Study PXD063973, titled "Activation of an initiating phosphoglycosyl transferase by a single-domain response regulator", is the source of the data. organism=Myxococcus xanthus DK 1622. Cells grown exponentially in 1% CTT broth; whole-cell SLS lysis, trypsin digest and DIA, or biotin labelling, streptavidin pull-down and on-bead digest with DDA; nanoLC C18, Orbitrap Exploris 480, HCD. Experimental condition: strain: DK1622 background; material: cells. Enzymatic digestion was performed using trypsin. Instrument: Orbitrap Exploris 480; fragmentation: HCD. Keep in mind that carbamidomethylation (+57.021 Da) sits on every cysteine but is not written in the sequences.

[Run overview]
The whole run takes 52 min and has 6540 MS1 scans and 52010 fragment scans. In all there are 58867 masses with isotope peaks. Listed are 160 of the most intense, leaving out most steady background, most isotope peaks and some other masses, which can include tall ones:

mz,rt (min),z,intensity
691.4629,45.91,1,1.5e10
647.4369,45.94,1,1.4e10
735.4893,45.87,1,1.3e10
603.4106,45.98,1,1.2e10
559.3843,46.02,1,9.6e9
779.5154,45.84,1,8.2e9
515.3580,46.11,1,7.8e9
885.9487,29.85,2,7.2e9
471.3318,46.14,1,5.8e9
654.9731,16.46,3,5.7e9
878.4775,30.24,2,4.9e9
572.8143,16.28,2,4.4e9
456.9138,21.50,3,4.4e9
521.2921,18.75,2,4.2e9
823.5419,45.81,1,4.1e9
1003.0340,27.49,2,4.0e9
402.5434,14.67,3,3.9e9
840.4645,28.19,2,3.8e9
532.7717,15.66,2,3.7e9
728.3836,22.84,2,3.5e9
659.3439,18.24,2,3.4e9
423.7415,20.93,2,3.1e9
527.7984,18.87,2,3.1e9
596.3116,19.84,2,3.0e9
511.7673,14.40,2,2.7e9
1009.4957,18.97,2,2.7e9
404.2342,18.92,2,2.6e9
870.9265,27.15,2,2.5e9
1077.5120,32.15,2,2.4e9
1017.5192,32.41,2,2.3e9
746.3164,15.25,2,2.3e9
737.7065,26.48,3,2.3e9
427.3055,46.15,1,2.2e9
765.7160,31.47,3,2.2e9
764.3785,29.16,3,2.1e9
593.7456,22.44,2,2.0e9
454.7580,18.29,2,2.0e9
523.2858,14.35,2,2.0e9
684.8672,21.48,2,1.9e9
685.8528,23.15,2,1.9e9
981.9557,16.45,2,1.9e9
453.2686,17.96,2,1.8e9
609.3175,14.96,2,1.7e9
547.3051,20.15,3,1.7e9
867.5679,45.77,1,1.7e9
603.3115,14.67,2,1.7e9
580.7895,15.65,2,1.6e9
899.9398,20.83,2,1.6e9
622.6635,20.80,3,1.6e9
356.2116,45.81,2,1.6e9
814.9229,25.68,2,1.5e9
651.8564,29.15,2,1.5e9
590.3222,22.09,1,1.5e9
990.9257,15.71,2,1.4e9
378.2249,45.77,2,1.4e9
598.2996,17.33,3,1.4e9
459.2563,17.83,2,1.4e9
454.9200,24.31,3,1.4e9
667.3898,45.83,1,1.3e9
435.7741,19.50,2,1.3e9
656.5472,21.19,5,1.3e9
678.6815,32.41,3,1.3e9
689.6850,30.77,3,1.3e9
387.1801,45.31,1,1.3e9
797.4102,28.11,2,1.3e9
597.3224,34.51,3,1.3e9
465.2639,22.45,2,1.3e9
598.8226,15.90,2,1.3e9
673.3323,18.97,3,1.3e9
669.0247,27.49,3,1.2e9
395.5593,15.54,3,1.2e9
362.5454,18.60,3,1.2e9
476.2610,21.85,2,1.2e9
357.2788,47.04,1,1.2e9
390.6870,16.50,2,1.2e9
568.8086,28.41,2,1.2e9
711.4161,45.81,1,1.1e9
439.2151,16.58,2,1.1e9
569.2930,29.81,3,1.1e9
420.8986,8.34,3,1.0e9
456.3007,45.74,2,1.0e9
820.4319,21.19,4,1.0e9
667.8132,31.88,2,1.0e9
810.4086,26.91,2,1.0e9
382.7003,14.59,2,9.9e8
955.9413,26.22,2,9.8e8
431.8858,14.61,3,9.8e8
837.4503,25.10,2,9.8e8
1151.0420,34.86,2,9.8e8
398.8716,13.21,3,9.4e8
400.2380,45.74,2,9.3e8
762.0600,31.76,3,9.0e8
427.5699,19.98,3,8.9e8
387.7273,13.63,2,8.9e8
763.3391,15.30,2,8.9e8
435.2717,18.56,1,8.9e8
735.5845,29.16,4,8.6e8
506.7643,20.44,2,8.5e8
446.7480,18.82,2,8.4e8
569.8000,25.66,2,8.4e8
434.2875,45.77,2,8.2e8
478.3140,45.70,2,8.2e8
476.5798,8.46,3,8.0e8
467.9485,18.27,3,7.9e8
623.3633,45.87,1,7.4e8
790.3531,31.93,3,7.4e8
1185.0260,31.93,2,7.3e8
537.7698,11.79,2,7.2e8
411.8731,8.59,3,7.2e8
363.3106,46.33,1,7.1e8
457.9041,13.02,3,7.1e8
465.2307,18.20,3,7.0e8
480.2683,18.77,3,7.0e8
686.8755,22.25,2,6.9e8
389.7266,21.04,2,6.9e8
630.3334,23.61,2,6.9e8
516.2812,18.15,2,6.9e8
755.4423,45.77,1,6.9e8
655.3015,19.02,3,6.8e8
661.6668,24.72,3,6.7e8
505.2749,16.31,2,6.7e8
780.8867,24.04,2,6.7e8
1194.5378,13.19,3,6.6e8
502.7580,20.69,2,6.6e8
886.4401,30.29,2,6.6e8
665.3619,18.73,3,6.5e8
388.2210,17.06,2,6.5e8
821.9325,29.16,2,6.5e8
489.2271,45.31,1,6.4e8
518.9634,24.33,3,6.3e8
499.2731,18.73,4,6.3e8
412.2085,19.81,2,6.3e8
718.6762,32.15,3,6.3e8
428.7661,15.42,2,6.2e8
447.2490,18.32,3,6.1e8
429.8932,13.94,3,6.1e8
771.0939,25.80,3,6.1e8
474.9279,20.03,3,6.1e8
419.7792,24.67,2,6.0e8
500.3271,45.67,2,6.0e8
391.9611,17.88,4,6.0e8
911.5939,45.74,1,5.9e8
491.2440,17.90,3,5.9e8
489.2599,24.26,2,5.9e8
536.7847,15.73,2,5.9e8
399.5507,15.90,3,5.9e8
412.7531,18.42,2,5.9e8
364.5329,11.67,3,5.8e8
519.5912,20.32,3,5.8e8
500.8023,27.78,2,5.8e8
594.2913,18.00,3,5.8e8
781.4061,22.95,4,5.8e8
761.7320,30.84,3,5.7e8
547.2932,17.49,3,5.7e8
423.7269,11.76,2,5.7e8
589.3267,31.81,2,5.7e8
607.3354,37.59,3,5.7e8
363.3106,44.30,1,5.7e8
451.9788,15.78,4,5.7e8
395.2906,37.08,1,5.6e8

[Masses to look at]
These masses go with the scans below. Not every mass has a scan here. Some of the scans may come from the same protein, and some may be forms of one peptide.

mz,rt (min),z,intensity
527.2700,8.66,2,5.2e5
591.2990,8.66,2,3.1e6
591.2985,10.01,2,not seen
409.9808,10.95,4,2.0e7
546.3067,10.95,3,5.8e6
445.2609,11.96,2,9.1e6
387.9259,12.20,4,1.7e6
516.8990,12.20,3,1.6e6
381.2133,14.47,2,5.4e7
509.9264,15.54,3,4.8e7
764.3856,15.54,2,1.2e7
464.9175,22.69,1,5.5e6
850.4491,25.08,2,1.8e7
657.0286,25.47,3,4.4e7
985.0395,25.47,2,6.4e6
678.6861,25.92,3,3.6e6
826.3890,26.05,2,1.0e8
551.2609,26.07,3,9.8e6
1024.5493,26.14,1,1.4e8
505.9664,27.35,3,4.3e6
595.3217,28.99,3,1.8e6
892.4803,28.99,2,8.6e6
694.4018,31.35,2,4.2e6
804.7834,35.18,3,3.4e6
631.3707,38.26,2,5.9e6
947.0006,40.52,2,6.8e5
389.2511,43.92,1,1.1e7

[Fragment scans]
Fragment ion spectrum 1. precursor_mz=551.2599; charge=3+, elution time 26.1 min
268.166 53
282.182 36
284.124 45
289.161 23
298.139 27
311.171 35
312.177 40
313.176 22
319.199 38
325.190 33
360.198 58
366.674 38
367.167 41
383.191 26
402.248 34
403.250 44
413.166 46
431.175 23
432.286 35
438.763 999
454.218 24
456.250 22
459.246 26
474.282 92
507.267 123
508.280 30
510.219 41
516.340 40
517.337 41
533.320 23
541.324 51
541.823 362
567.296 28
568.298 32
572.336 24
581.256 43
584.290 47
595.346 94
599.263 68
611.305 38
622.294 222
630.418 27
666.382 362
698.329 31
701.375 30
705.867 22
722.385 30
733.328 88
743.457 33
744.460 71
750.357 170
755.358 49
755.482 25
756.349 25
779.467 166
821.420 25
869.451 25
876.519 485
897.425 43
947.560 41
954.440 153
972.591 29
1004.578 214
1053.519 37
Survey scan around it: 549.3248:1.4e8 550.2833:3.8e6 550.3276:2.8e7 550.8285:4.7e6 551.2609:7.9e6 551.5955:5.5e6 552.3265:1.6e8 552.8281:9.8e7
Labelled peaks: 268.166 is PAV internal; 284.124 is DPA internal; 298.139 is b3-H2O; 360.198 is y3; 366.674 is y6-H2O 2+; 367.167 is y6-NH3 2+; 383.191 is VDPA internal; 413.166 is b4-H2O; 431.175 is b4; 507.267 is y4; 510.219 is b5-H2O; 581.256 is b6-H2O; 599.263 is b6; 611.305 is y11 2+; 622.294 is y5; 698.329 is b7; 733.328 is y6-NH3; 750.357 is y6; 755.358 is b8; 897.425 is y7; 954.440 is y8; 1053.519 is y9
Peptide call: ESVDPAVGFQDFQGR
Reliability: 99%
Other candidates: nothing close
Source protein: Succinate--CoA ligase [ADP-forming] subunit beta (sucC, Q1D6I9)

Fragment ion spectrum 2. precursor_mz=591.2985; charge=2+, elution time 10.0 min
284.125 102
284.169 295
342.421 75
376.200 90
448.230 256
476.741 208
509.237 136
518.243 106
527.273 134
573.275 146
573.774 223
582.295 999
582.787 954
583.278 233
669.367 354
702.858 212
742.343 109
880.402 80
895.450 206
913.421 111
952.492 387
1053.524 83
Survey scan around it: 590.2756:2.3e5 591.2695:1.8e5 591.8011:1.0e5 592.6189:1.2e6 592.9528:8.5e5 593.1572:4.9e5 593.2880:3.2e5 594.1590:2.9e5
Labelled peaks: 284.169 is y2; 448.230 is y8 2+; 476.741 is y9 2+; 509.237 is b10-H2O 2+; 518.243 is b10 2+; 527.273 is y10 2+; 582.295 is p-H2O 2+; 582.787 is p-NH3 2+; 669.367 is y6; 880.402 is b9-H2O; 895.450 is y8; 952.492 is y9; 1053.524 is y10
Peptide call: QTGPEGQTVHK
Reliability: 99%
Other candidates: nothing close
Source protein: Succinate--CoA ligase [ADP-forming] subunit beta (sucC, Q1D6I9)

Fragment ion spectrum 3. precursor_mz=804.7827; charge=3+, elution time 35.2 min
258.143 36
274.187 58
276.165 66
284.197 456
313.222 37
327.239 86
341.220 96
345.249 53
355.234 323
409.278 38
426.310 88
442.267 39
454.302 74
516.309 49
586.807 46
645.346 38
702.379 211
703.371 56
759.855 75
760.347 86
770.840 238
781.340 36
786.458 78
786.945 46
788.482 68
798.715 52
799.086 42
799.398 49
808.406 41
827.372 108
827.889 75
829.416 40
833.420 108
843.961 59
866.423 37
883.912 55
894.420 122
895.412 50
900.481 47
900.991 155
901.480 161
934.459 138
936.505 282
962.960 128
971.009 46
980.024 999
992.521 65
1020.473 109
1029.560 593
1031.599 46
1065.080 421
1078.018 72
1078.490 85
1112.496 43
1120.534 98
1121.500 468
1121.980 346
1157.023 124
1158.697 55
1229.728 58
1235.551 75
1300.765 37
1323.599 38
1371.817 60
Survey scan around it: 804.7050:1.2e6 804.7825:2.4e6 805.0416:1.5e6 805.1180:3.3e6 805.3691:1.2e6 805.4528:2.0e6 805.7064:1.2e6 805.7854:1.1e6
Labelled peaks: 258.143 is KE internal; 284.197 is b3; 327.239 is y3-H2O; 345.249 is y3; 355.234 is b4; 426.310 is y4-H2O; 442.267 is AKEL internal; 454.302 is b5; 786.458 is y16 2+; 788.482 is y8; 843.961 is y17 2+; 900.991 is y18 2+; 936.505 is y19 2+; 971.009 is y20-H2O 2+; 980.024 is y20 2+; 1029.560 is y21 2+; 1065.080 is y22 2+; 1158.697 is y11; 1229.728 is y12; 1300.765 is y13; 1371.817 is y14
Peptide call: GILAVSANDAEAAAKELGTSVVVVK
Reliability: 99%
Other candidates: nothing close
Source protein: Succinate--CoA ligase [ADP-forming] subunit beta (sucC, Q1D6I9)

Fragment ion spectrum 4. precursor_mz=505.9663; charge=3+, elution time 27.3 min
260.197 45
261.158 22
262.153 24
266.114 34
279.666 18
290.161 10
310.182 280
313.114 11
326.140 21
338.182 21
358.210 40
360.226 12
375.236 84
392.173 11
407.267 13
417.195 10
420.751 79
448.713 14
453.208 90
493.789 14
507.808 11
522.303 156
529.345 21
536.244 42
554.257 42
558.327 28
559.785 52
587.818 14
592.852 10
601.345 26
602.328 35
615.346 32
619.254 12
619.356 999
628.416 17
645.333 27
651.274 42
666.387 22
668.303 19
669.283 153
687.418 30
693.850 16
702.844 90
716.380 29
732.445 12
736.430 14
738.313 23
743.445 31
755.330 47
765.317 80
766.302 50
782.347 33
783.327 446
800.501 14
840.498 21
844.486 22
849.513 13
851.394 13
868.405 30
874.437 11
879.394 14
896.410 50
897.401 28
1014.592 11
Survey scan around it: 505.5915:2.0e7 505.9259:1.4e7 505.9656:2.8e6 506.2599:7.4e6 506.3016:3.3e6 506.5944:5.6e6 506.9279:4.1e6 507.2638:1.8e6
Labelled peaks: 261.158 is y2; 279.666 is y5 2+; 360.226 is y3; 558.327 is y5; 602.328 is y12 2+; 615.346 is y6; 687.418 is b7; 716.380 is y7; 800.501 is b8
Peptide call: KLAFGLGLTGPTVNK
Reliability: 90%
Other candidates: nothing close
Source protein: Succinate--CoA ligase [ADP-forming] subunit beta (sucC, Q1D6I9)
Further peaks fit a co-eluting peptide: HSLDTNNIPFLSR (3+), giving 262.153 is y2; 338.182 is b3; 375.236 is y3; 453.208 is b4; 522.303 is y4; 554.257 is b5; 619.356 is y5; 668.303 is b6; 732.445 is y6; 782.347 is b7

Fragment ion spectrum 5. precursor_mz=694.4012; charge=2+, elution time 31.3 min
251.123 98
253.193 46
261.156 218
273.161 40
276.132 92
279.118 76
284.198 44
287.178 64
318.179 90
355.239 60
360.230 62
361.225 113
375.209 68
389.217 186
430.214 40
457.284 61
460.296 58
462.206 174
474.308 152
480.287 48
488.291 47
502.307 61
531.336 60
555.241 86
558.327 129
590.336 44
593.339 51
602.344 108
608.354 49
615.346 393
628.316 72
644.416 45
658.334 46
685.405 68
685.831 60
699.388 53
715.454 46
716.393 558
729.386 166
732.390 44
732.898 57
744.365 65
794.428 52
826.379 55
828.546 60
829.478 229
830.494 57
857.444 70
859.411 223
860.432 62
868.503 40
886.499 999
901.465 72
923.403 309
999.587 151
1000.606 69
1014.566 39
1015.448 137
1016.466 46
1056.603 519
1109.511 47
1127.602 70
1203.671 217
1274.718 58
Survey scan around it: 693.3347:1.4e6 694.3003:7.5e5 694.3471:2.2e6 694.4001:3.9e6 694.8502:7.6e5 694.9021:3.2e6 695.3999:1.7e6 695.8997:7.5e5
Against scan 4, the neutral mass is about 128.09 Da lighter. Recurring here: that scan's y2, y3, y5, y6 and y7.
Labelled peaks: 261.156 is y2; 276.132 is AFG internal; 284.198 is LGL internal; 318.179 is FGL internal; 360.230 is y3; 361.225 is a4; 389.217 is b4; 474.308 is a5; 502.307 is b5; 558.327 is y5; 593.339 is y12-H2O 2+; 602.344 is y12 2+; 615.346 is y6; 685.405 is p-H2O 2+; 716.393 is y7; 829.478 is y8; 868.503 is y9-H2O; 886.499 is y9; 999.587 is y10; 1056.603 is y11; 1203.671 is y12; 1274.718 is y13
Peptide call: LAFGLGLTGPTVNK
Reliability: 99%
Other candidates: nothing close
Source protein: Succinate--CoA ligase [ADP-forming] subunit beta (sucC, Q1D6I9)

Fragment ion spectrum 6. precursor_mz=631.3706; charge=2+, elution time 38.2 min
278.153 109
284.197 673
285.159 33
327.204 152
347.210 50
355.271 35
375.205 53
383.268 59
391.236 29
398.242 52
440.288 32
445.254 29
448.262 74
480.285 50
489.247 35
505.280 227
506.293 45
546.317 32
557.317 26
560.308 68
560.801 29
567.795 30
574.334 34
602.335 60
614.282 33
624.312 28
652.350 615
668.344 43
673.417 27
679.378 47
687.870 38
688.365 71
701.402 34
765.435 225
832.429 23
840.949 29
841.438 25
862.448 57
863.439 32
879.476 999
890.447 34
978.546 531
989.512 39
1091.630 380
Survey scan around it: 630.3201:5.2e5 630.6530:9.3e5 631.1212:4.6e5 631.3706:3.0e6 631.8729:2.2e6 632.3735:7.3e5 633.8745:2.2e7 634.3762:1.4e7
Labelled peaks: 278.153 is y2; 284.197 is b3; 327.204 is LVN internal; 355.271 is a4; 375.205 is NIF internal; 383.268 is b4; 391.236 is y3; 440.288 is LVNI internal; 448.262 is y4; 480.285 is b5-NH3; 505.280 is y5; 546.317 is y10 2+; 652.350 is y6; 765.435 is y7; 862.448 is y8-NH3; 879.476 is y8; 978.546 is y9; 1091.630 is y10
Peptide call: AVLVNIFGGIMK
Reliability: 99%
Other candidates: nothing close
Source protein: Succinate--CoA ligase [ADP-forming] subunit beta (sucC, Q1D6I9)

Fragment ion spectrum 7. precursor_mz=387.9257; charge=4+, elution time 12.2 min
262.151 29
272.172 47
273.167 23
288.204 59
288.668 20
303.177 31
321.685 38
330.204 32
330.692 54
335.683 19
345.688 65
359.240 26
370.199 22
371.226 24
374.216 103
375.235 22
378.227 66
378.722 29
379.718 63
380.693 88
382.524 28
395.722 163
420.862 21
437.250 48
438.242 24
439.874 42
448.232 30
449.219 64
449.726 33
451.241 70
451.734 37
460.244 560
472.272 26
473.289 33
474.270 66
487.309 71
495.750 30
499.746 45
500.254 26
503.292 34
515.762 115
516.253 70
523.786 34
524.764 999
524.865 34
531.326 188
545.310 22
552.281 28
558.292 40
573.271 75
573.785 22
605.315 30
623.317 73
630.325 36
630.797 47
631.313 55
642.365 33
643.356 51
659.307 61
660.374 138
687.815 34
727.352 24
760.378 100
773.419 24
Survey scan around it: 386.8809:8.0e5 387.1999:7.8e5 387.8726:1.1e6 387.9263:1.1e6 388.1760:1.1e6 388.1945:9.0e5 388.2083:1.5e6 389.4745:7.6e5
Labelled peaks: 380.693 is y6 2+; 382.524 is y9 3+; 420.862 is y10 3+; 437.250 is y3; 439.874 is y11 3+; 449.219 is y7 2+; 499.746 is y8 2+; 552.281 is y4; 573.271 is y9 2+; 605.315 is y5-H2O; 623.317 is y5; 630.797 is y10 2+; 659.307 is y11 2+; 687.815 is y12 2+; 760.378 is y6
Peptide call: SSGGDFTHHADYVR
Reliability: 99%
Other candidates: nothing close
Source protein: Sigma-54 dependent transcriptional regulator, Fis family (MXAN_5041, Q1D2C7)

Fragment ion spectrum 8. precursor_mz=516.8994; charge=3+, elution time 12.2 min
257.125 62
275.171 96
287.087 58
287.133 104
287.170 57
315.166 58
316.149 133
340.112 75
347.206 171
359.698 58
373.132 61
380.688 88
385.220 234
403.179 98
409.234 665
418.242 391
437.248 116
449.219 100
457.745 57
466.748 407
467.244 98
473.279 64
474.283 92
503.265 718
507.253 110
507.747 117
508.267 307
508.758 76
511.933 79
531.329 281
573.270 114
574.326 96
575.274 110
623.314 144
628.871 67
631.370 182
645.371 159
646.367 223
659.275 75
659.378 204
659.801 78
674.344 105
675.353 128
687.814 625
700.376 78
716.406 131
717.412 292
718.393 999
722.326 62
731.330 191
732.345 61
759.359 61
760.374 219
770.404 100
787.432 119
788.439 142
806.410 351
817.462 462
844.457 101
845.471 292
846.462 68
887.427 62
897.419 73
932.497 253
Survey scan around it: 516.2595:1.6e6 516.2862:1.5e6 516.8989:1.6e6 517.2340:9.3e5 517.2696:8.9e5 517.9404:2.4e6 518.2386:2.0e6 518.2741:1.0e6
Same neutral mass as scan 7, in a different charge state and at about the same time. Recurring here: that scan's y3, y5, y6, y6 2+, y7 2+, y9 2+ and y12 2+.
Labelled peaks: 380.688 is y6 2+; 437.248 is y3; 449.219 is y7 2+; 573.270 is y9 2+; 623.314 is y5; 687.814 is y12 2+; 722.326 is y13-H2O 2+; 731.330 is y13 2+; 760.374 is y6; 897.419 is y7
Peptide call: SSGGDFTHHADYVR
Reliability: 99%
Other candidates: nothing close
Source protein: Sigma-54 dependent transcriptional regulator, Fis family (MXAN_5041, Q1D2C7)
Further peaks fit a co-eluting peptide: VSGAAATGGALR (2+), giving 315.166 is b4; 473.279 is y5; 574.326 is y6; 645.371 is y7; 716.406 is y8; 844.457 is y10

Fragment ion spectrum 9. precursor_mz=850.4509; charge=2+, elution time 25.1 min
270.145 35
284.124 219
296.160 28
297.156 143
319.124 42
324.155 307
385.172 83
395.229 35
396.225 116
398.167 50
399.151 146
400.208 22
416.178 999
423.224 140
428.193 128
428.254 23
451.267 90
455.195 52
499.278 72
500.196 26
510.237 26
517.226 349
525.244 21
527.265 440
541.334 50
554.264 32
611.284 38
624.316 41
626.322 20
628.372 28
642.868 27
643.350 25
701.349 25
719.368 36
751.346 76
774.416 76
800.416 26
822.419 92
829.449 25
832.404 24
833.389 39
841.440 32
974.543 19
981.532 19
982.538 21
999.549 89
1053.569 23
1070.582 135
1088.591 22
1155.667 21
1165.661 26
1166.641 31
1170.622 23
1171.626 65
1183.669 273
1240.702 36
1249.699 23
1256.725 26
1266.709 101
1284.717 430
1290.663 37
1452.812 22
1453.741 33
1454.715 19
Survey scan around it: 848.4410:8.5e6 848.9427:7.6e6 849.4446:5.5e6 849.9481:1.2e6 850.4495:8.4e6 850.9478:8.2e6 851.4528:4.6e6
Labelled peaks: 270.145 is TPA internal; 284.124 is PAD internal; 297.156 is b3-H2O; 319.124 is y3; 385.172 is TPAD internal; 398.167 is y4-H2O; 399.151 is y4-NH3; 416.178 is y4; 428.254 is b4; 500.196 is y5-NH3; 517.226 is y5; 541.334 is b5; 628.372 is b6; 642.868 is b13 2+; 701.349 is y7; 829.449 is b8; 841.440 is p-H2O 2+; 981.532 is b10-H2O; 982.538 is b10-H2O isotope; 999.549 is b10; 1053.569 is b11-NH3; 1070.582 is b11; 1165.661 is b12-H2O; 1166.641 is b12-NH3; 1183.669 is b12; 1256.725 is a13; 1266.709 is b13-H2O; 1284.717 is b13; 1452.812 is b15
Peptide call: GKELLSNSGLAITPADN
Reliability: 99%
Other candidates: nothing close
Source protein: Succinate--CoA ligase [ADP-forming] subunit beta (sucC, Q1D6I9)

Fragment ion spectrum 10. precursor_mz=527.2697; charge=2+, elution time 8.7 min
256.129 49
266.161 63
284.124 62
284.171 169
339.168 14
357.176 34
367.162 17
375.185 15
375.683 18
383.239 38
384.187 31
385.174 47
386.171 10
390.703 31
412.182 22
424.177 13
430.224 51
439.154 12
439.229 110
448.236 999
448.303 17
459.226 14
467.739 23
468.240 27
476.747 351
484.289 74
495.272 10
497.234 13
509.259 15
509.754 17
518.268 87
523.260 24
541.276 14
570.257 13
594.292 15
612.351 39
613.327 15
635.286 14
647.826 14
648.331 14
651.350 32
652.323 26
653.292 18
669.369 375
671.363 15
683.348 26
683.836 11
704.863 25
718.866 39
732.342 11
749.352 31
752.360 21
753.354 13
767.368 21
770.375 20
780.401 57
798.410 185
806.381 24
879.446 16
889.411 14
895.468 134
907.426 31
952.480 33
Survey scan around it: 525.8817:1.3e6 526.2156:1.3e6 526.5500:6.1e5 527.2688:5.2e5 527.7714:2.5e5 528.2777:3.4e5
Compared with scan 2, this peptide measures about 128.06 Da lighter. Recurring here: scan 2's y2, y6, y8, y8 2+, y9 and y9 2+.
Labelled peaks: 256.129 is b3; 266.161 is y2-H2O; 284.124 is GPE internal; 284.171 is y2; 357.176 is a4; 367.162 is b4-H2O; 383.239 is y3; 385.174 is b4; 390.703 is y7-H2O 2+; 412.182 is PEGQ internal; 424.177 is b5-H2O; 439.229 is y8-H2O 2+; 448.236 is y8 2+; 467.739 is y9-H2O 2+; 468.240 is y9-NH3 2+; 476.747 is y9 2+; 484.289 is y4; 518.268 is p-H2O 2+; 570.257 is b6; 612.351 is y5; 651.350 is y6-H2O; 653.292 is b7-H2O; 669.369 is y6; 752.360 is b8-H2O; 753.354 is b8-NH3; 770.375 is b8; 780.401 is y7-H2O; 798.410 is y7; 889.411 is b9-H2O; 895.468 is y8; 907.426 is b9; 952.480 is y9
Peptide call: TGPEGQTVHK
Reliability: 99%
Other candidates: nothing close
Source protein: Succinate--CoA ligase [ADP-forming] subunit beta (sucC, Q1D6I9)

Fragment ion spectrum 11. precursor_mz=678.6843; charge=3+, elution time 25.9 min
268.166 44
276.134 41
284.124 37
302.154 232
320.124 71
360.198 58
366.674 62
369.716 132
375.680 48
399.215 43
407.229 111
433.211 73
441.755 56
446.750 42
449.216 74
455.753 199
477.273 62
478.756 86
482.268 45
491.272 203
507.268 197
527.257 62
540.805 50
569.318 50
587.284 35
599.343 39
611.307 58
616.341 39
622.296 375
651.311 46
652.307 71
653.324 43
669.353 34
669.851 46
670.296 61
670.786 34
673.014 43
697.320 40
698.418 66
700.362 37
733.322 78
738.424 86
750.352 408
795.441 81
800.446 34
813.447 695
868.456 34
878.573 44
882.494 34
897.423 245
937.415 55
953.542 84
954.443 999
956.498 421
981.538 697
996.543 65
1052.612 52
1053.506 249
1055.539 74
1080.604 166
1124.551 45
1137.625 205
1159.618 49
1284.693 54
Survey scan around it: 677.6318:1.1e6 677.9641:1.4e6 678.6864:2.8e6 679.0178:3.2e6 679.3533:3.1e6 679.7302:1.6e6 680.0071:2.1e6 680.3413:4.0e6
Relative to scan 1, the neutral mass is about 382.27 Da heavier. Shared peaks include that scan's y3, y4, y5, y6, y7, y8, y9 and y11 2+. Moved by the same mass: scan 1's b4 to 813.447 (b7 here), b6 to 981.538 (b9 here), b7 to 1080.604 (b10 here), b8 to 1137.625 (b11 here).
Labelled peaks: 268.166 is PAV internal; 276.134 is FQ internal; 284.124 is DPA internal; 360.198 is y3; 366.674 is y6-H2O 2+; 375.680 is y6 2+; 407.229 is b7 2+; 446.750 is b8-H2O 2+; 449.216 is y7 2+; 455.753 is b8 2+; 482.268 is b9-H2O 2+; 491.272 is b9 2+; 507.268 is y4; 527.257 is y9 2+; 540.805 is b10 2+; 569.318 is b11 2+; 611.307 is y11 2+; 622.296 is y5; 673.014 is p-NH3 3+; 698.418 is b6; 733.322 is y6-NH3; 750.352 is y6; 795.441 is b7-H2O; 813.447 is b7; 897.423 is y7; 937.415 is y8-NH3; 953.542 is a9; 954.443 is y8; 981.538 is b9; 1052.612 is a10; 1053.506 is y9; 1080.604 is b10; 1124.551 is y10; 1137.625 is b11; 1284.693 is b12
Peptide call: ILRESVDPAVGFQDFQGR
Reliability: 99%
Other candidates: nothing close
Source protein: Succinate--CoA ligase [ADP-forming] subunit beta (sucC, Q1D6I9)

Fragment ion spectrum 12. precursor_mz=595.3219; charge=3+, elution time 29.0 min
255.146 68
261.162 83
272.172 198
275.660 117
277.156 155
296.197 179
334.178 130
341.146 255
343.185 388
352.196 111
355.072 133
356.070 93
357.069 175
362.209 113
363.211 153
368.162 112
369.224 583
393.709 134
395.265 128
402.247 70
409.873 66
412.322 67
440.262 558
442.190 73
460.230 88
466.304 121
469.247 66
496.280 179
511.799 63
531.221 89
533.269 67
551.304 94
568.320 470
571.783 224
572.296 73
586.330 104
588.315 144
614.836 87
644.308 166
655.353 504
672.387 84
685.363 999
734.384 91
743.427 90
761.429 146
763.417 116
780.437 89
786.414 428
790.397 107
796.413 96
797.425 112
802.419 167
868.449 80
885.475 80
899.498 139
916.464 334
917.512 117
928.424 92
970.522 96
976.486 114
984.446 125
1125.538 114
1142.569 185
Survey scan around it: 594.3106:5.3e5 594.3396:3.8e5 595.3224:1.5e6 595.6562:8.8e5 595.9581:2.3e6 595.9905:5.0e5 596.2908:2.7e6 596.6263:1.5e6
Labelled peaks: 334.178 is y6-H2O 2+; 343.185 is y6 2+; 393.709 is y7 2+; 402.247 is y3; 588.315 is y5; 685.363 is y6; 786.414 is y7; 796.413 is b8-H2O; 868.449 is b9-NH3; 885.475 is b9; 899.498 is y8; 970.522 is y9
Peptide call: ELLSNSGLAITPADNLR
Reliability: 90%
Other candidates: nothing close
Source protein: Succinate--CoA ligase [ADP-forming] subunit beta (sucC, Q1D6I9)
Further peaks fit a co-eluting peptide: YIGYFPENFSQAPPR (3+), giving 272.172 is y2; 277.156 is b2; 369.224 is y3; 440.262 is y4; 568.320 is y5; 644.308 is b5; 655.353 is y6; 802.419 is y7; 916.464 is y8; 984.446 is b8; 1142.569 is y10

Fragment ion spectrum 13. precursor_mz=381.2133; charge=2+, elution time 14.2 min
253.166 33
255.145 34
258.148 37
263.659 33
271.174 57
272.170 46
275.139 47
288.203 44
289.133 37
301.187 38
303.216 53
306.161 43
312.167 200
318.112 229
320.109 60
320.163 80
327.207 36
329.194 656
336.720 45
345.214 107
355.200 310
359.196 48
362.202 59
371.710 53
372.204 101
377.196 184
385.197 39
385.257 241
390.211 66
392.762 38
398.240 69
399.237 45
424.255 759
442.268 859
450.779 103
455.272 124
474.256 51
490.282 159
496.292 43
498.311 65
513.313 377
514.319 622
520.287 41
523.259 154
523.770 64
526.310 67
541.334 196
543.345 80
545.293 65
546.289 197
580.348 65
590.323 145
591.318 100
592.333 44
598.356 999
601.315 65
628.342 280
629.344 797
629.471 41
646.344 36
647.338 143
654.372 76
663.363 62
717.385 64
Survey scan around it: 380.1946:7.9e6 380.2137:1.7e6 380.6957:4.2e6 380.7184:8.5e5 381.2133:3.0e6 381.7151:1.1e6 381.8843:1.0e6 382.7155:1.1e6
Labelled peaks: 271.174 is y5 2+; 320.163 is b3; 327.207 is y3-H2O; 345.214 is y3; 355.200 is GVPT internal; 372.204 is p-H2O 2+; 424.255 is y4-H2O; 442.268 is y4; 541.334 is y5; 580.348 is y6-H2O; 598.356 is y6
Peptide call: YGVPTPK
Reliability: 90%
Other candidates: nothing close
Source protein: Succinate--CoA ligase [ADP-forming] subunit beta (sucC, Q1D6I9)
Further peaks fit a co-eluting peptide: MDALPGR (2+), giving 318.112 is b3; 329.194 is y3; 513.313 is y5; 628.342 is y6

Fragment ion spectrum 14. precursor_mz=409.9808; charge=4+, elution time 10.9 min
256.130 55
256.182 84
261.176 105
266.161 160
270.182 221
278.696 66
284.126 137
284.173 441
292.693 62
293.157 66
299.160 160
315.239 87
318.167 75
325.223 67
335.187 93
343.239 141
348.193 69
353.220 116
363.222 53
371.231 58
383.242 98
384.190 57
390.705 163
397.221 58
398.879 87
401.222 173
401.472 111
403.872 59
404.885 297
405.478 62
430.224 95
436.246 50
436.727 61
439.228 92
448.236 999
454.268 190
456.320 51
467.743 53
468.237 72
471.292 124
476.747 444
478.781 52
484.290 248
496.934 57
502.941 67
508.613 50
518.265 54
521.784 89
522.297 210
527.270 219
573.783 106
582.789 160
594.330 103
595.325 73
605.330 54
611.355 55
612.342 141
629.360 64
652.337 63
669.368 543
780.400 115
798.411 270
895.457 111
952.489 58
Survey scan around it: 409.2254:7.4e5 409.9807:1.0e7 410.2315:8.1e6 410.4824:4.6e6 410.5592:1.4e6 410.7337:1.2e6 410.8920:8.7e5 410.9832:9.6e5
Compared with scan 2, this peptide measures about 455.31 Da heavier. Recurring here: that scan's y2, y6, y8, y8 2+, y9, y9 2+ and y10 2+.
Labelled peaks: 256.130 is TGP internal; 266.161 is y2-H2O; 284.126 is GPE internal; 284.173 is y2; 292.693 is b5 2+; 299.160 is y8 3+; 315.239 is a3; 318.167 is y9 3+; 325.223 is b3-H2O; 335.187 is y6 2+; 343.239 is b3; 383.242 is y3; 384.190 is QTGP internal; 390.705 is y7-H2O 2+; 405.478 is p-H2O 4+; 439.228 is y8-H2O 2+; 448.236 is y8 2+; 456.320 is b4; 467.743 is y9-H2O 2+; 468.237 is y9-NH3 2+; 471.292 is KTIQ internal; 476.747 is y9 2+; 484.290 is y4; 508.613 is y14 3+; 518.265 is y10-H2O 2+; 527.270 is y10 2+; 582.789 is y11-NH3 2+; 595.325 is y5-NH3; 612.342 is y5; 652.337 is y6-NH3; 669.368 is y6; 780.400 is y7-H2O; 798.411 is y7; 895.457 is y8; 952.489 is y9
Peptide call: LKTIQTGPEGQTVHK
Reliability: 99%
Other candidates: nothing close
Source protein: Succinate--CoA ligase [ADP-forming] subunit beta (sucC, Q1D6I9)

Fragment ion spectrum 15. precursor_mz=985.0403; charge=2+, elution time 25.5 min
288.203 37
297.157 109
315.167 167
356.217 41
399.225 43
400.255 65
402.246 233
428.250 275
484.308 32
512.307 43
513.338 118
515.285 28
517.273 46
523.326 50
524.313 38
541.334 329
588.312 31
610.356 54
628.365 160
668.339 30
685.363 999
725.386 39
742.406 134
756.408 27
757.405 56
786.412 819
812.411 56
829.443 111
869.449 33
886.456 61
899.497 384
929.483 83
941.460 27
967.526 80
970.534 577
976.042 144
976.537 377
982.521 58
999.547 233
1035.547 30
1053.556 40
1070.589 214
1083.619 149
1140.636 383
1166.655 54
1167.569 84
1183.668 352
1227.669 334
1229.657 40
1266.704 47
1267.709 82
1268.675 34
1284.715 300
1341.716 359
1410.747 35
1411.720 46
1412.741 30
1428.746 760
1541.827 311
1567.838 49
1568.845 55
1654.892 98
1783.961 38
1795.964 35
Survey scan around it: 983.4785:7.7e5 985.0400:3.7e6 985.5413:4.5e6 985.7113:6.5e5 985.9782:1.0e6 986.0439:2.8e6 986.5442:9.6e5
Relative to scan 12, the neutral mass is about 185.12 Da heavier. Recurring here: scan 12's y3, y5, y6, y7, y8 and y9. Moved by the same mass: that scan's b9 to 1070.589 (b11 here).
Labelled peaks: 288.203 is y2; 297.157 is b3-H2O; 315.167 is b3; 356.217 is ELL internal; 400.255 is a4; 402.246 is y3; 428.250 is b4; 513.338 is a5; 517.273 is y4; 523.326 is b5-H2O; 524.313 is b5-NH3; 541.334 is b5; 588.312 is y5; 610.356 is b6-H2O; 628.365 is b6; 668.339 is y6-NH3; 685.363 is y6; 725.386 is b7-NH3; 742.406 is b7; 786.412 is y7; 812.411 is b8-NH3; 829.443 is b8; 886.456 is b9; 899.497 is y8; 970.534 is y9; 976.042 is p-H2O 2+; 976.537 is p-NH3 2+; 982.521 is b10-NH3; 999.547 is b10; 1053.556 is b11-NH3; 1070.589 is b11; 1083.619 is y10; 1140.636 is y11; 1166.655 is b12-NH3; 1183.668 is b12; 1227.669 is y12; 1266.704 is b13-H2O; 1284.715 is b13; 1341.716 is y13; 1410.747 is y14-H2O; 1411.720 is y14-NH3; 1428.746 is y14; 1541.827 is y15; 1567.838 is b16; 1568.845 is b16 isotope; 1783.961 is y17
Peptide call: GKELLSNSGLAITPADNLR
Reliability: 99%
Other candidates: nothing close
Source protein: Succinate--CoA ligase [ADP-forming] subunit beta (sucC, Q1D6I9)

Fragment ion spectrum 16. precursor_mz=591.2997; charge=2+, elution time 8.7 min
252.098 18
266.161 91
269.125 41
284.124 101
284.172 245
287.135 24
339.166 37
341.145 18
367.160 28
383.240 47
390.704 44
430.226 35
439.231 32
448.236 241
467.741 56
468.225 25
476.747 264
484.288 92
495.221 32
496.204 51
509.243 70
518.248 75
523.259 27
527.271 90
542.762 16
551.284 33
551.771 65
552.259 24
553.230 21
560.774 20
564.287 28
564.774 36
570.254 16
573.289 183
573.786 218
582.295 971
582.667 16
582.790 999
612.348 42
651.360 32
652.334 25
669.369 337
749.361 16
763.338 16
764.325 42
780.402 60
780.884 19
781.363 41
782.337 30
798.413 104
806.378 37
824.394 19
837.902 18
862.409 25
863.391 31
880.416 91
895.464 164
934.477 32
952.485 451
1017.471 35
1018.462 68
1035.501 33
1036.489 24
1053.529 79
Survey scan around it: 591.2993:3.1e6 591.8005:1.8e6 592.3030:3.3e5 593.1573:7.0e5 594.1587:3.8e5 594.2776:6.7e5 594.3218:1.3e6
The same precursor as scan 2. Recurring here: that scan's y2, y6, y8, y8 2+, y9, y9 2+, y10 and y10 2+.
Labelled peaks: 266.161 is y2-H2O; 269.125 is b3-H2O; 284.124 is GPE internal; 284.172 is y2; 287.135 is b3; 341.145 is GPEG internal; 367.160 is b4-NH3; 383.240 is y3; 390.704 is y7-H2O 2+; 439.231 is y8-H2O 2+; 448.236 is y8 2+; 467.741 is y9-H2O 2+; 476.747 is y9 2+; 484.288 is y4; 495.221 is b5-H2O; 496.204 is b5-NH3; 509.243 is b10-H2O 2+; 518.248 is b10 2+; 527.271 is y10 2+; 553.230 is b6-NH3; 570.254 is b6; 582.295 is p-H2O 2+; 582.790 is p-NH3 2+; 612.348 is y5; 651.360 is y6-H2O; 669.369 is y6; 780.402 is y7-H2O; 782.337 is b8-NH3; 798.413 is y7; 880.416 is b9-H2O; 895.464 is y8; 934.477 is y9-H2O; 952.485 is y9; 1017.471 is b10-H2O; 1018.462 is b10-NH3; 1053.529 is y10
Peptide call: QTGPEGQTVHK
Reliability: 99%
Other candidates: nothing close
Source protein: Succinate--CoA ligase [ADP-forming] subunit beta (sucC, Q1D6I9)

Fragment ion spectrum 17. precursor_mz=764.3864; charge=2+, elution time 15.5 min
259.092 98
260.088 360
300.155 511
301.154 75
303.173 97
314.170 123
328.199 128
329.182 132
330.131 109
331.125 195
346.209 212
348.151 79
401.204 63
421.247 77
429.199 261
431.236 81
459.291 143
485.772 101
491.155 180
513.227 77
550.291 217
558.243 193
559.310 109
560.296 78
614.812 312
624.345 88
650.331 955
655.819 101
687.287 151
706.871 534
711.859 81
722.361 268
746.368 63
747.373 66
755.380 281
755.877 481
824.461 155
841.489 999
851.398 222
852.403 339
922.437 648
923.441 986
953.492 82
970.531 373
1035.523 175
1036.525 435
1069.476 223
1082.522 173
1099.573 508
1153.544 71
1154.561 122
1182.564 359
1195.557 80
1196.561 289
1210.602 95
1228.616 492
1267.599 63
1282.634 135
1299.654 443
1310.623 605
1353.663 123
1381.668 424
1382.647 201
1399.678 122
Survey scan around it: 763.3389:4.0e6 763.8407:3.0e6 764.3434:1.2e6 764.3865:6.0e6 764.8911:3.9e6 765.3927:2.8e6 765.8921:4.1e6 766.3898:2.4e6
Labelled peaks: 259.092 is EE internal; 300.155 is b3; 314.170 is LAE internal; 328.199 is y3-H2O; 329.182 is y3-NH3; 330.131 is AEE internal; 346.209 is y3; 401.204 is a4; 421.247 is y7 2+; 429.199 is b4; 459.291 is y4; 485.772 is y8 2+; 550.291 is y9 2+; 558.243 is b5; 614.812 is y10 2+; 624.345 is PREIQ internal; 650.331 is y11 2+; 655.819 is b11 2+; 687.287 is b6; 706.871 is y12 2+; 755.380 is p-H2O 2+; 755.877 is p-NH3 2+; 824.461 is y7-NH3; 841.489 is y7; 970.531 is y8; 1069.476 is b9; 1099.573 is y9; 1182.564 is b10; 1210.602 is y10-H2O; 1228.616 is y10; 1282.634 is y11-NH3; 1299.654 is y11; 1310.623 is b11; 1353.663 is a12; 1381.668 is b12
Peptide call: DLAEEEPREIQAK
Reliability: 99%
Other candidates: nothing close
Source protein: Succinate--CoA ligase [ADP-forming] subunit beta (sucC, Q1D6I9)
Further peaks fit a co-eluting peptide: SGDACIAEYQQAGR (2+), giving 260.088 is b3; 331.125 is b4; 431.236 is y4; 491.155 is b5; 722.361 is y6; 851.398 is y7; 922.437 is y8; 1035.523 is y9; 1195.557 is y10

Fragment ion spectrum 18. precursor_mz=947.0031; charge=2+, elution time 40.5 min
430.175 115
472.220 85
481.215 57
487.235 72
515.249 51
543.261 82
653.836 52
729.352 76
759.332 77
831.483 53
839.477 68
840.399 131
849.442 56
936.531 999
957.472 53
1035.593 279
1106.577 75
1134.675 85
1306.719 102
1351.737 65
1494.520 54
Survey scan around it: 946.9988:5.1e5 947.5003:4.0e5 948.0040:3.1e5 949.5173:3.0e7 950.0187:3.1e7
Labelled peaks: 430.175 is WGAD internal; 472.220 is b4; 543.261 is b5; 759.332 is b7; 839.477 is y8; 840.399 is b8-H2O; 936.531 is y9; 957.472 is b9; 1035.593 is y10; 1134.675 is y11
Peptide call: DLWGADTVVPPGPWAALK
Reliability: 90%
Other candidates: nothing close
Source protein: Sigma-54 dependent transcriptional regulator, Fis family (MXAN_5041, Q1D2C7)

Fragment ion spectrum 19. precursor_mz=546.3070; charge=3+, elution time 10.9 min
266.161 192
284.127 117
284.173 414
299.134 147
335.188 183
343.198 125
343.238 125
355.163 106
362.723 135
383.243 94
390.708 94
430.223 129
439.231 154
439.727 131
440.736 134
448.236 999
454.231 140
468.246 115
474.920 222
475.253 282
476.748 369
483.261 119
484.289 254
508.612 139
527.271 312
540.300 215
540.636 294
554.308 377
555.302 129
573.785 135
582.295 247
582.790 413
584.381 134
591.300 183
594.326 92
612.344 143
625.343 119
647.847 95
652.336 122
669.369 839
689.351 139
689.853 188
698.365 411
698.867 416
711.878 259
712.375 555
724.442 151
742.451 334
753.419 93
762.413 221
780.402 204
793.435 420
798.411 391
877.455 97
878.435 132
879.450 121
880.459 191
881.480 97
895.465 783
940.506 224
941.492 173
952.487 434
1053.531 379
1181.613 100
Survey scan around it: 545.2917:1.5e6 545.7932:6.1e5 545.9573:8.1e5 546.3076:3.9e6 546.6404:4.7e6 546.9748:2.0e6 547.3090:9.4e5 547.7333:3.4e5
Same neutral mass as scan 14, at another charge and at about the same time. Recurring here: that scan's y6 2+, y7, y8, y8 2+, y9, y9 2+, y10 2+ and y14 3+.
Labelled peaks: 266.161 is y2-H2O; 284.127 is GPE internal; 284.173 is y2; 335.188 is y6 2+; 343.198 is TIQ internal; 343.238 is b3; 362.723 is b7-H2O 2+; 383.243 is y3; 390.708 is y7-H2O 2+; 439.231 is y8-H2O 2+; 439.727 is y8-NH3 2+; 448.236 is y8 2+; 476.748 is y9 2+; 484.289 is y4; 508.612 is y14 3+; 527.271 is y10 2+; 540.300 is p-H2O 3+; 540.636 is p-NH3 3+; 582.295 is y11-H2O 2+; 582.790 is y11-NH3 2+; 584.381 is b5; 591.300 is y11 2+; 612.344 is y5; 647.847 is y12 2+; 652.336 is y6-NH3; 669.369 is y6; 689.351 is y13-H2O 2+; 689.853 is y13-NH3 2+; 698.365 is y13 2+; 698.867 is y13 2+ isotope; 724.442 is b7-H2O; 742.451 is b7; 753.419 is y14-H2O 2+; 762.413 is y14 2+; 780.402 is y7-H2O; 798.411 is y7; 877.455 is y8-H2O; 878.435 is y8-NH3; 895.465 is y8; 952.487 is y9; 1053.531 is y10
Peptide call: LKTIQTGPEGQTVHK
Reliability: 99%
Other candidates: nothing close
Source protein: Succinate--CoA ligase [ADP-forming] subunit beta (sucC, Q1D6I9)

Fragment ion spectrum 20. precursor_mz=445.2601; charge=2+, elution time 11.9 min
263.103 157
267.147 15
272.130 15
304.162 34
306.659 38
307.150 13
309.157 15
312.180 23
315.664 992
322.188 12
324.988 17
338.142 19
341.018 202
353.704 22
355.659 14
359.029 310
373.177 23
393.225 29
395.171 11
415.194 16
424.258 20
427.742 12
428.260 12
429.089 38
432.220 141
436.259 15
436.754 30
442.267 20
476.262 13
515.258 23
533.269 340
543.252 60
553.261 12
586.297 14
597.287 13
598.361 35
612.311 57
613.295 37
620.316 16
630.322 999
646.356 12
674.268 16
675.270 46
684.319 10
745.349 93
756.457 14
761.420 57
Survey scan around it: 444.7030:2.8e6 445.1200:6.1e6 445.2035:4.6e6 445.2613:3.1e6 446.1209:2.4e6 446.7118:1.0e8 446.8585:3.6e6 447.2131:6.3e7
Labelled peaks: 424.258 is y4-H2O; 436.259 is p-H2O 2+; 436.754 is p-NH3 2+; 442.267 is y4; 598.361 is y6; 646.356 is b6; 761.420 is y7
Peptide call: KYGVPTPK
Reliability: 90%
Other candidates: nothing close
Source protein: Succinate--CoA ligase [ADP-forming] subunit beta (sucC, Q1D6I9)

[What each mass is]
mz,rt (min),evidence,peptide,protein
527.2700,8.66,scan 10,TGPEGQTVHK,sucC
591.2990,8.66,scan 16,QTGPEGQTVHK,sucC
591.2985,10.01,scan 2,QTGPEGQTVHK,sucC
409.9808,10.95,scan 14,LKTIQTGPEGQTVHK,sucC
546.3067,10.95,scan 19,LKTIQTGPEGQTVHK,sucC
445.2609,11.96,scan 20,KYGVPTPK,sucC
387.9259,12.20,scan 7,SSGGDFTHHADYVR,"Sigma-54 dependent transcriptional regulator, Fis family (Q1D2C7)"
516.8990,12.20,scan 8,SSGGDFTHHADYVR,"Sigma-54 dependent transcriptional regulator, Fis family (Q1D2C7)"
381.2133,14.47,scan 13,YGVPTPK,sucC
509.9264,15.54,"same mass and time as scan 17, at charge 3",DLAEEEPREIQAK,sucC
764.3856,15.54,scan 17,DLAEEEPREIQAK,sucC
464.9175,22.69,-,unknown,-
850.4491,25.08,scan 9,GKELLSNSGLAITPADN,sucC
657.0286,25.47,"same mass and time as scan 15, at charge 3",GKELLSNSGLAITPADNLR,sucC
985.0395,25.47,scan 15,GKELLSNSGLAITPADNLR,sucC
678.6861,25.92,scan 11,ILRESVDPAVGFQDFQGR,sucC
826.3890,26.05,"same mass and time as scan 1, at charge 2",ESVDPAVGFQDFQGR,sucC
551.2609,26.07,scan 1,ESVDPAVGFQDFQGR,sucC
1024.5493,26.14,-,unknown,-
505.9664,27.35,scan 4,KLAFGLGLTGPTVNK,sucC
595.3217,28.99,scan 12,ELLSNSGLAITPADNLR,sucC
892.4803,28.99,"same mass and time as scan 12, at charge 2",ELLSNSGLAITPADNLR,sucC
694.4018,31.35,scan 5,LAFGLGLTGPTVNK,sucC
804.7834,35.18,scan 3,GILAVSANDAEAAAKELGTSVVVVK,sucC
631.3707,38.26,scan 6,AVLVNIFGGIMK,sucC
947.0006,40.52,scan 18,DLWGADTVVPPGPWAALK,"Sigma-54 dependent transcriptional regulator, Fis family (Q1D2C7)"
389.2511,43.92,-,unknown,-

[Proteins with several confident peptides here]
- Scans 1, 2, 3, 4, 5, 6, 9, 10, 11, 12, 13, 14, 15, 16, 17, 19 and 20: 15 peptides of Succinate--CoA ligase [ADP-forming] subunit beta (sucC, Q1D6I9). These scans cover residues 14-46, 81-95, 144-176, 234-246, 313-324 and 357-375 of its 386 residues.
- Scans 7, 8 and 18: 2 peptides of Sigma-54 dependent transcriptional regulator, Fis family (MXAN_5041, Q1D2C7). These scans cover residues 145-158 and 392-409 of its 737 residues.